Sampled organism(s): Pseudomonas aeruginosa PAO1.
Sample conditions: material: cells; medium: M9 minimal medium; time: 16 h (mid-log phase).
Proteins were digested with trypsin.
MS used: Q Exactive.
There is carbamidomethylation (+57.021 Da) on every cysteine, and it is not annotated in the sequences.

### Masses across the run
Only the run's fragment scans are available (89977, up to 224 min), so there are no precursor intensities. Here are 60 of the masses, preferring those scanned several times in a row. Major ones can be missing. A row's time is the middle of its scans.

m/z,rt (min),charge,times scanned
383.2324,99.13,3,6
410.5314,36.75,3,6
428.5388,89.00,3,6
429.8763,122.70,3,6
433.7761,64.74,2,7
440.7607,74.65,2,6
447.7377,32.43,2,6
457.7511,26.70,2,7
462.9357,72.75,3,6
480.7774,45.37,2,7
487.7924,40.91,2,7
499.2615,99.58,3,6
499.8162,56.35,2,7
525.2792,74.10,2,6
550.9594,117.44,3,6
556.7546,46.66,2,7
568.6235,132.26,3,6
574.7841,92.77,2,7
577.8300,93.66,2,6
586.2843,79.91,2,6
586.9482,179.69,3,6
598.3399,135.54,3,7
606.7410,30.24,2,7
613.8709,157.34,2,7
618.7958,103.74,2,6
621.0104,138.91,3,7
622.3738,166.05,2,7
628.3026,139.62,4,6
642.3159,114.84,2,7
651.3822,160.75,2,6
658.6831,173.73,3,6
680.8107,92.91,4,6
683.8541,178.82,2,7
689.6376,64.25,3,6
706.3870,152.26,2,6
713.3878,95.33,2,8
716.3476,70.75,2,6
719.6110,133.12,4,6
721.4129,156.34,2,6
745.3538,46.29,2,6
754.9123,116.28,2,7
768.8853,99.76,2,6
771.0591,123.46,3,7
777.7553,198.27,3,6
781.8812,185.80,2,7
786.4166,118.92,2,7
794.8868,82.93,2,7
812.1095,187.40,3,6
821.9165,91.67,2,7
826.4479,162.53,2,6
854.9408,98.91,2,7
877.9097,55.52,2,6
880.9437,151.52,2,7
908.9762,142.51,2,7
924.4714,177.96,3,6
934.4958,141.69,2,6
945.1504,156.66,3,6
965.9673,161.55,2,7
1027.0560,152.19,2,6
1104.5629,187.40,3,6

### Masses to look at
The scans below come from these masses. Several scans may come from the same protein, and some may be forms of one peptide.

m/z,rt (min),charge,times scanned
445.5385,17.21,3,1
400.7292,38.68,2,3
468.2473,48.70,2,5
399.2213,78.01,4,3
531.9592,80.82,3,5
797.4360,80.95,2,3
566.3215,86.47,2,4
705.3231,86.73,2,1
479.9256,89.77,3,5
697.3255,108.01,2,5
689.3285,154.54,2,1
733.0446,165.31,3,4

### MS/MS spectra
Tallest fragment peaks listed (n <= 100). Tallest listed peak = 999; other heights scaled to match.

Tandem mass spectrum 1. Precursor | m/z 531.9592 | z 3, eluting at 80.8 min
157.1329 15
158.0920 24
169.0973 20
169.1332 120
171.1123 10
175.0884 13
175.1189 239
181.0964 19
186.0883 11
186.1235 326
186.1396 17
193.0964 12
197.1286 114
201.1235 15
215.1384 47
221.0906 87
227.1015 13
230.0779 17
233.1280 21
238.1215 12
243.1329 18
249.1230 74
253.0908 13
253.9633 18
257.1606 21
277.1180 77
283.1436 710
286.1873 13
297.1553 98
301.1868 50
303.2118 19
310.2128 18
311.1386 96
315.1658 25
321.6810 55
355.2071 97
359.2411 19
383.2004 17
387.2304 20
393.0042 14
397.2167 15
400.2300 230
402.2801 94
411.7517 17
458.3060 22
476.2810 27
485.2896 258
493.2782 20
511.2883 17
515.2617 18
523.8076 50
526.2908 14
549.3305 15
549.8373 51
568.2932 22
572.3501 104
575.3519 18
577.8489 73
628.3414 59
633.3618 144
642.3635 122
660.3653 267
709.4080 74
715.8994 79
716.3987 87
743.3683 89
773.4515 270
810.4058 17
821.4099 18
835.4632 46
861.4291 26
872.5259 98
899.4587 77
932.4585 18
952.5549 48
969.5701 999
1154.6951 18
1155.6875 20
Hits:
* YFEGKPVIEEVKR 99%
Annotated peaks: 969.5701 is y8 | 283.1436 is a2 | 186.1235 is internal-GK | 773.4515 is y6 | 660.3653 is y5 | 485.2896 is y8²⁺ | 175.1189 is y1 | 633.3618 is y11-H2O²⁺ | 642.3635 is y11²⁺ | 169.1332 is internal-PV-CO | 197.1286 is internal-PV | 872.5259 is y7 | 297.1553 is internal-EGK-H2O | 311.1386 is b2 | 402.2801 is y3 | 716.3987 is y12²⁺ M+1 | 715.8994 is y12²⁺ | 277.1180 is internal-FE | 249.1230 is internal-FE-CO | 577.8489 is y10²⁺ | 321.6810 is y5-H2O²⁺ | 952.5549 is y8-NH3 | 476.2810 is y8-H2O²⁺ | 315.1658 is internal-EGK | 158.0920 is y1-NH3 | 568.2932 is internal-PVIEE | 257.1606 is y4-H2O²⁺ | 387.2304 is y6²⁺ | 303.2118 is y2 | 310.2128 is internal-PVI | 1154.6951 is y10 | 821.4099 is b7 | 549.3305 is y9²⁺ | 526.2908 is parent-NH3³⁺ | 286.1873 is y2-NH3
Probable second peptide in the scan: ELLHNVALR, 2+, precursor 532.81. Ions: 243.1329 is b2 | 359.2411 is y3 | 458.3060 is y4 | 493.2782 is b4 | 572.3501 is y5 | 709.4080 is y6

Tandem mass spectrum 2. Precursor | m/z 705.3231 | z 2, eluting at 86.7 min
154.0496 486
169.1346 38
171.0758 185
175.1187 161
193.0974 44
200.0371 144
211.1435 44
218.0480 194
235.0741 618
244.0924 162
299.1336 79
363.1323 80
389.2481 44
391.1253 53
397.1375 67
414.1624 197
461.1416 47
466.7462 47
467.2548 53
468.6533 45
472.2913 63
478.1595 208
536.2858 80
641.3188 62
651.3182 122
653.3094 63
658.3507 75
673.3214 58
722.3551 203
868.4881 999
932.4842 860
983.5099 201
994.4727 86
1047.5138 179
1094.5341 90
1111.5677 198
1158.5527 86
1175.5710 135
Hits:
* SM[Oxidation]QDPLADM[Oxidation]LTR 99%
Annotated peaks: 868.4881 is y8-CH4SO | 932.4842 is y8 | 235.0741 is b2 | 478.1595 is b4 | 722.3551 is y6 | 983.5099 is y9-CH4SO | 1111.5677 is y10-CH4SO | 414.1624 is b4-CH4SO | 171.0758 is b2-CH4SO | 1047.5138 is y9 | 244.0924 is internal-QD | 175.1187 is y1 | 1175.5710 is y10 | 651.3182 is y5 | 1158.5527 is y10-NH3 | 536.2858 is y4 | 363.1323 is b3 | 299.1336 is b3-CH4SO | 658.3507 is y6-CH4SO | 673.3214 is parent-CH4SO²⁺ | 391.1253 is internal-M[Oxidation]QD | 466.7462 is y8²⁺ | 389.2481 is y3 | 211.1435 is internal-PL

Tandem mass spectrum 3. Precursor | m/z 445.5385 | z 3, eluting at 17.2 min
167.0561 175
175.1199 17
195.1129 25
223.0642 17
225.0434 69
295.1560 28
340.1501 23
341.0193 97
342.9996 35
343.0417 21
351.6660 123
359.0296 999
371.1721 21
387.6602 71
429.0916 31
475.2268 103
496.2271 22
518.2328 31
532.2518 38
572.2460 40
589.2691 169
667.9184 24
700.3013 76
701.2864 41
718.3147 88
Hits:
* MKEEVENNRGE 90%
Annotated peaks: 589.2691 is y5 | 475.2268 is y4 | 718.3147 is y6 | 700.3013 is y6-H2O | 701.2864 is y6-NH3 | 572.2460 is y5-NH3 | 518.2328 is b4 | 371.1721 is b3-H2O

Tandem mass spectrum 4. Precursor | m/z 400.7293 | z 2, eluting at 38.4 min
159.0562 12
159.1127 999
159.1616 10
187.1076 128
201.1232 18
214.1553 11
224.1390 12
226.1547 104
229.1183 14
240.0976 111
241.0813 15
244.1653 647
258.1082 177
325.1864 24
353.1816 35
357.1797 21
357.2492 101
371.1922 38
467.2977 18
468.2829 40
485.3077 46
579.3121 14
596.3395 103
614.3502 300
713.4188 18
Hits:
* SVEQLPK 99%
Annotated peaks: 159.1127 is a2 | 244.1653 is y2 | 614.3502 is y5 | 258.1082 is internal-EQ | 187.1076 is b2 | 240.0976 is internal-EQ-H2O | 226.1547 is y2-H2O | 596.3395 is y5-H2O | 357.2492 is y3 | 485.3077 is y4 | 468.2829 is y4-NH3 | 371.1922 is internal-EQL | 353.1816 is internal-EQL-H2O | 201.1232 is internal-VE-CO | 713.4188 is y6 | 467.2977 is y4-H2O | 229.1183 is internal-VE

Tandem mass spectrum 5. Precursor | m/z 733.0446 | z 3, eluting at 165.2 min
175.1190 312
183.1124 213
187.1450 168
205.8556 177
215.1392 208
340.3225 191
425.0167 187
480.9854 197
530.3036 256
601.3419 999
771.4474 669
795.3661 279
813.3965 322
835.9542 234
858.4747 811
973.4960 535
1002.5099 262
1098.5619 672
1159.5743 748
Hits:
* QVNDAVNALIDADSGLAQQVR 90%
Annotated peaks: 601.3419 is y5 | 858.4747 is y8 | 1159.5743 is y11 | 771.4474 is y7 | 973.4960 is y9 | 175.1190 is y1 | 795.3661 is b8-NH3 | 530.3036 is y4

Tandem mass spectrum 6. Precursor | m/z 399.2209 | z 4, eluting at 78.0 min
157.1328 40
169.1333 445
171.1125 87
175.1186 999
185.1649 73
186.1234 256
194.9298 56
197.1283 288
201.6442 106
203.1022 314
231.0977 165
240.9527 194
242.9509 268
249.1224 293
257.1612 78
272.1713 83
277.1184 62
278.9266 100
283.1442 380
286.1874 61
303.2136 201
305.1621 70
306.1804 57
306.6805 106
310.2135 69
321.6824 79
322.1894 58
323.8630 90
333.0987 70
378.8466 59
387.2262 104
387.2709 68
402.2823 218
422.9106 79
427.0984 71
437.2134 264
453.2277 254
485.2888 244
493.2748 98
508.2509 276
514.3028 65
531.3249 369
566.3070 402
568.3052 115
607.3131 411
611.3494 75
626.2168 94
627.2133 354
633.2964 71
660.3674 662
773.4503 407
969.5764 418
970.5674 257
Same neutral mass as scan 1, in a different charge state, but 3 min earlier. The peaks in common include scan 1's y1, y2, y3, y5, y6, y6²⁺, y8 and y8²⁺.
Hits:
* YFEGKPVIEEVKR 99%
Annotated peaks: 175.1186 is y1 | 660.3674 is y5 | 169.1333 is internal-PV-CO | 969.5764 is y8 | 773.4503 is y6 | 283.1442 is a2 | 531.3249 is y4 | 249.1224 is internal-FE-CO | 197.1283 is internal-PV | 186.1234 is internal-GK | 485.2888 is y8²⁺ | 402.2823 is y3 | 303.2136 is y2 | 201.6442 is y3²⁺ | 387.2262 is y6²⁺ | 323.8630 is y8³⁺ | 321.6824 is y5-H2O²⁺ | 257.1612 is y4-H2O²⁺ | 310.2135 is internal-PVI | 514.3028 is y4-NH3 | 277.1184 is internal-FE | 286.1874 is y2-NH3

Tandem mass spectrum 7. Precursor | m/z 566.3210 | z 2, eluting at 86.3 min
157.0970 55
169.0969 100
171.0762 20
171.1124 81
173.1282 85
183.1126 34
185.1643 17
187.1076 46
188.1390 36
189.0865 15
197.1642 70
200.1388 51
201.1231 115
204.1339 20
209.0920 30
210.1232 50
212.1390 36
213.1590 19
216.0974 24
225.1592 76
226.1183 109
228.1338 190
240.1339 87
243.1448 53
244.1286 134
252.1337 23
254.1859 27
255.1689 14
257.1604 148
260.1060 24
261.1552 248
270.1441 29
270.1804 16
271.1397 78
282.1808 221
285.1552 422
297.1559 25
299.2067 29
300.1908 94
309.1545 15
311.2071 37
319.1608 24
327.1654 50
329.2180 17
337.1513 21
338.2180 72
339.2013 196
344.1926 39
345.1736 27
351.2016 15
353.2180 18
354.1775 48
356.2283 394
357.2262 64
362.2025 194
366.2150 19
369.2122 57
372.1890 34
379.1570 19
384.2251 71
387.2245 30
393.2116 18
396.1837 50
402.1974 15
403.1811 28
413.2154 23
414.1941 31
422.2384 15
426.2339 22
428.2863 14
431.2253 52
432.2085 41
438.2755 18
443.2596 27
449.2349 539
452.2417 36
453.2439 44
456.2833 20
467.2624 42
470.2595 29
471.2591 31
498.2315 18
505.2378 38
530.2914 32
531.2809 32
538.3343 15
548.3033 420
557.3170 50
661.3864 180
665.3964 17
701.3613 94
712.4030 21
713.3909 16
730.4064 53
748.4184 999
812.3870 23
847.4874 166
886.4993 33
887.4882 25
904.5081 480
Hits:
* GGLGVSIVSTNK 99%
Annotated peaks: 748.4184 is y7 | 449.2349 is y4 | 904.5081 is y9 | 285.1552 is b4 | 548.3033 is y5 | 356.2283 is a5 | 261.1552 is y2 | 282.1808 is internal-VSI-H2O | 362.2025 is y3 | 228.1338 is b3 | 661.3864 is y6 | 847.4874 is y8 | 257.1604 is a4 | 244.1286 is y2-NH3 | 201.1231 is internal-SI | 169.0969 is internal-VS-H2O | 300.1908 is internal-VSI | 173.1282 is internal-SI-CO | 171.1124 is internal-GL | 384.2251 is b5 | 157.0970 is internal-GV | 730.4064 is y7-H2O | 243.1448 is y2-H2O | 431.2253 is y4-H2O | 200.1388 is a3 | 210.1232 is b3-H2O | 557.3170 is parent-H2O²⁺ | 187.1076 is internal-VS | 453.2439 is b6-H2O | 432.2085 is y4-NH3 | 344.1926 is y3-H2O | 183.1126 is internal-SI-H2O | 886.4993 is y9-H2O | 530.2914 is y5-H2O | 531.2809 is y5-NH3 | 471.2591 is b6 | 387.2245 is internal-SIVS | 345.1736 is y3-NH3 | 443.2596 is a6 | 887.4882 is y9-NH3 | 216.0974 is internal-TN | 171.0762 is internal-ST-H2O | 366.2150 is b5-H2O | 213.1590 is internal-IV | 185.1643 is internal-IV-CO | 665.3964 is b8-H2O | 270.1804 is internal-LGV | 402.1974 is internal-VSTN | 189.0865 is internal-ST

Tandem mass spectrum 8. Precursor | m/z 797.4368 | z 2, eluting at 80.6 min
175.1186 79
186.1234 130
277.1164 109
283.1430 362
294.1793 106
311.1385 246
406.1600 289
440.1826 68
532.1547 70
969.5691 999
The same neutral mass as scan 1, at another charge and at about the same time. Recurring here: scan 1's b2, y1 and y8.
Hits:
* YFEGKPVIEEVKR 90%
Annotated peaks: 969.5691 is y8 | 283.1430 is a2 | 311.1385 is b2 | 186.1234 is internal-GK | 277.1164 is internal-FE | 175.1186 is y1 | 440.1826 is b3

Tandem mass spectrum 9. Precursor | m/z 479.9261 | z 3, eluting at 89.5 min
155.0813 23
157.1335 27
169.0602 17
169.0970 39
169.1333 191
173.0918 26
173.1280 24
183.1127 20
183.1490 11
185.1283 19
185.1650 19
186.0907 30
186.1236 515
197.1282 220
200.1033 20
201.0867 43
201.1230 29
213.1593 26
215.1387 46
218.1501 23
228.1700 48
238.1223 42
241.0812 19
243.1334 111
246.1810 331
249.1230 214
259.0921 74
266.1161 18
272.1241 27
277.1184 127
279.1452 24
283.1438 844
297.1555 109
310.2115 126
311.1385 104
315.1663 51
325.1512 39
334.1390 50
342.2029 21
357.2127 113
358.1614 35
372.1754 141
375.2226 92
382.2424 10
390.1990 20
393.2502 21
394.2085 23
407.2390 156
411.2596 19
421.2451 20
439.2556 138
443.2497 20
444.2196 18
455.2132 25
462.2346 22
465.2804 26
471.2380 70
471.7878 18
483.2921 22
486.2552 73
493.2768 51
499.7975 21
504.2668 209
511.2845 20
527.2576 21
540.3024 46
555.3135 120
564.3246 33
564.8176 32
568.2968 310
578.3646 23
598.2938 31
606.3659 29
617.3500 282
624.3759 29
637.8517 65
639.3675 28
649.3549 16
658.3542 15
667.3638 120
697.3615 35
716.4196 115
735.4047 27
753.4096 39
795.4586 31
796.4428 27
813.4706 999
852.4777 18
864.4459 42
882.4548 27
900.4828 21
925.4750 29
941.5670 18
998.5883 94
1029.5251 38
Compared with scan 6, the neutral mass is about 156.10 Da lighter. Shifted by that mass: scan 6's y3 to 246.1810 (y2 here), y4 to 375.2226 (y3 here), y5 to 504.2668 (y4 here), y6 to 617.3500 (y5 here), y8 to 813.4706 (y7 here).
Hits:
* YFEGKPVIEEVK 99%
Annotated peaks: 813.4706 is y7 | 283.1438 is a2 | 186.1236 is internal-GK | 246.1810 is y2 | 568.2968 is internal-PVIEE | 617.3500 is y5 | 197.1282 is internal-PV | 249.1230 is internal-FE-CO | 504.2668 is y4 | 169.1333 is internal-PV-CO | 407.2390 is y7²⁺ | 372.1754 is internal-IEE | 439.2556 is internal-PVIE | 277.1184 is internal-FE | 310.2115 is internal-PVI | 667.3638 is internal-PVIEEV | 555.3135 is y10-H2O²⁺ | 716.4196 is y6 | 357.2127 is y3-H2O | 243.1334 is internal-IE | 297.1555 is internal-EGK-H2O | 311.1385 is b2 | 998.5883 is y9 | 375.2226 is y3 | 259.0921 is internal-EE | 486.2552 is y4-H2O | 637.8517 is y11²⁺ | 315.1663 is internal-EGK | 334.1390 is internal-FEG | 228.1700 is y2-H2O | 215.1387 is internal-IE-CO | 358.1614 is internal-EEV | 564.3246 is y10²⁺ | 795.4586 is y7-H2O | 796.4428 is y7-NH3 | 213.1593 is internal-VI | 462.2346 is internal-FEGK | 342.2029 is internal-VIE | 499.7975 is y9²⁺ | 241.0812 is internal-EE-H2O | 185.1650 is internal-VI-CO | 941.5670 is y8 | 382.2424 is internal-GKPV

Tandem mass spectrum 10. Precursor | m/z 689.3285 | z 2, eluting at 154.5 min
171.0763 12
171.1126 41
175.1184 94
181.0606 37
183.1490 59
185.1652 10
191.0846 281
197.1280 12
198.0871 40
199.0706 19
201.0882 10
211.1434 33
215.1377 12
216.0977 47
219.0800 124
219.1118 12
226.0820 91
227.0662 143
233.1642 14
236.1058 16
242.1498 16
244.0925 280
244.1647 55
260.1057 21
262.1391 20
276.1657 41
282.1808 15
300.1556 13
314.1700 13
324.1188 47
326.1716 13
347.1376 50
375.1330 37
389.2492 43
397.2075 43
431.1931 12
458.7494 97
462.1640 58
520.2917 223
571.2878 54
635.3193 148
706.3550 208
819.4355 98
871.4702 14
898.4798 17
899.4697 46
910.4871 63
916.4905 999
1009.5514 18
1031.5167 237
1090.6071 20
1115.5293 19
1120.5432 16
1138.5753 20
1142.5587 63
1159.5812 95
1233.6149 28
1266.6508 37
Hits:
* SMQDPLADMLTR 99%
Annotated peaks: 916.4905 is y8 | 191.0846 is a2 | 244.0925 is internal-QD | 1031.5167 is y9 | 520.2917 is y4 | 706.3550 is y6 | 635.3193 is y5 | 219.0800 is b2 | 819.4355 is y7 | 458.7494 is y8²⁺ | 1159.5812 is y10 | 175.1184 is y1 | 1142.5587 is y10-NH3 | 183.1490 is internal-PL-CO | 462.1640 is b4 | 571.2878 is y10-H2O²⁺ | 347.1376 is b3 | 216.0977 is internal-QD-CO | 899.4697 is y8-NH3 | 389.2492 is y3 | 397.2075 is internal-DPLA | 276.1657 is y2 | 375.1330 is internal-MQD | 211.1434 is internal-PL | 260.1057 is internal-MQ | 898.4798 is y8-H2O | 282.1808 is internal-PLA | 300.1556 is internal-LAD | 326.1716 is internal-DPL | 431.1931 is internal-LADM | 215.1377 is internal-LT | 197.1280 is internal-LT-H2O

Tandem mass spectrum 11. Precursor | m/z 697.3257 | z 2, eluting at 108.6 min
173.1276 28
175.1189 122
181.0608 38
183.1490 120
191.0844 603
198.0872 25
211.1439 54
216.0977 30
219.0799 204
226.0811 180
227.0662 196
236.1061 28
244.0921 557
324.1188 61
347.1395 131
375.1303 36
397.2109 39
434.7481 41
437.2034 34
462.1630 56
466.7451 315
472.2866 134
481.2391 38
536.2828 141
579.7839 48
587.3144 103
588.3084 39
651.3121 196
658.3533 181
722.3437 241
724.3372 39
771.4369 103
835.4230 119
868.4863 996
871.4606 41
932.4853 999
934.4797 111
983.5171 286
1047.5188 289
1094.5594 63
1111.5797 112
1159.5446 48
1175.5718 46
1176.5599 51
Relative to scan 2, this peptide measures about 15.99 Da lighter. Shared peaks include that scan's y1, y4, y5, y6, y8, y8²⁺, y9 and y10. Shifted by that mass: scan 2's b2 to 219.0799, b3 to 347.1395, b4 to 462.1630.
Hits:
* SMQDPLADM[Oxidation]LTR 99%
Annotated peaks: 932.4853 is y8 | 868.4863 is y8-CH4SO | 191.0844 is a2 | 244.0921 is internal-QD | 466.7451 is y8²⁺ | 1047.5188 is y9 | 983.5171 is y9-CH4SO | 722.3437 is y6 | 219.0799 is b2 | 651.3121 is y5 | 658.3533 is y6-CH4SO | 536.2828 is y4 | 472.2866 is y4-CH4SO | 347.1395 is b3 | 175.1189 is y1 | 183.1490 is internal-PL-CO | 835.4230 is y7 | 1111.5797 is y10-CH4SO | 587.3144 is y5-CH4SO | 771.4369 is y7-CH4SO | 462.1630 is b4 | 211.1439 is internal-PL | 579.7839 is y10-NH3²⁺ | 1175.5718 is y10 | 434.7481 is y8-CH4SO²⁺ | 397.2109 is internal-DPLA | 375.1303 is internal-MQD | 216.0977 is internal-QD-CO

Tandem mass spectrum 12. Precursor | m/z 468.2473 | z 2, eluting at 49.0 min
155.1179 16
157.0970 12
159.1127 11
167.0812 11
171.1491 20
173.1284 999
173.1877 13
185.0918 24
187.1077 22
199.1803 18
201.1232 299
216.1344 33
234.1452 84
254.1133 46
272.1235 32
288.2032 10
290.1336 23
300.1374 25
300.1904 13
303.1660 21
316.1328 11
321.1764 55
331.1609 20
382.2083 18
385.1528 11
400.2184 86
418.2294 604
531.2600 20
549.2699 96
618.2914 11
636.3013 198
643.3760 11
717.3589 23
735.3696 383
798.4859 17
Hits:
* TVVSMPSSK 99%
Annotated peaks: 173.1284 is a2 | 418.2294 is y4 | 735.3696 is y7 | 201.1232 is b2 | 636.3013 is y6 | 549.2699 is y5 | 400.2184 is y4-H2O | 234.1452 is y2 | 321.1764 is y3 | 254.1133 is internal-PSS-H2O | 216.1344 is y2-H2O | 272.1235 is internal-PSS | 185.0918 is internal-PS | 717.3589 is y7-H2O | 187.1077 is internal-VS | 303.1660 is y3-H2O | 531.2600 is y5-H2O | 300.1904 is b3 | 157.0970 is internal-PS-CO | 618.2914 is y6-H2O | 316.1328 is internal-SMP | 167.0812 is internal-PS-H2O | 159.1127 is internal-VS-CO

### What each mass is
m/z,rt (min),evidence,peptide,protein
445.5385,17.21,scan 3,MKEEVENNRGE,phoU
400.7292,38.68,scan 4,SVEQLPK,rpsH
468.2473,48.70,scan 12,TVVSMPSSK,rpsH
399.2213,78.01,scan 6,YFEGKPVIEEVKR,rpsH
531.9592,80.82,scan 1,YFEGKPVIEEVKR,rpsH
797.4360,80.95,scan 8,YFEGKPVIEEVKR,rpsH
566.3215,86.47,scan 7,GGLGVSIVSTNK,rpsH
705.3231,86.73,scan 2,SM[Oxidation]QDPLADM[Oxidation]LTR,rpsH
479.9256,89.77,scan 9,YFEGKPVIEEVK,rpsH
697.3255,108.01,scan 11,SMQDPLADM[Oxidation]LTR,rpsH
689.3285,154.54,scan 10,SMQDPLADMLTR,rpsH
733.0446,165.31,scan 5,QVNDAVNALIDADSGLAQQVR,phoU

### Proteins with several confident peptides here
- Scans 1, 2, 4, 6, 7, 8, 9, 10, 11 and 12: 6 peptides of Small ribosomal subunit protein uS8 (rpsH, Q9HWE9). These scans cover residues 2-13, 23-31, 65-77, 88-94 and 97-108 of its 130 residues.
- Scans 3 and 5: 2 peptides of Phosphate-specific transport system accessory protein PhoU homolog (phoU, Q51547). These scans cover residues 36-56 and 232-242 of its 242 residues.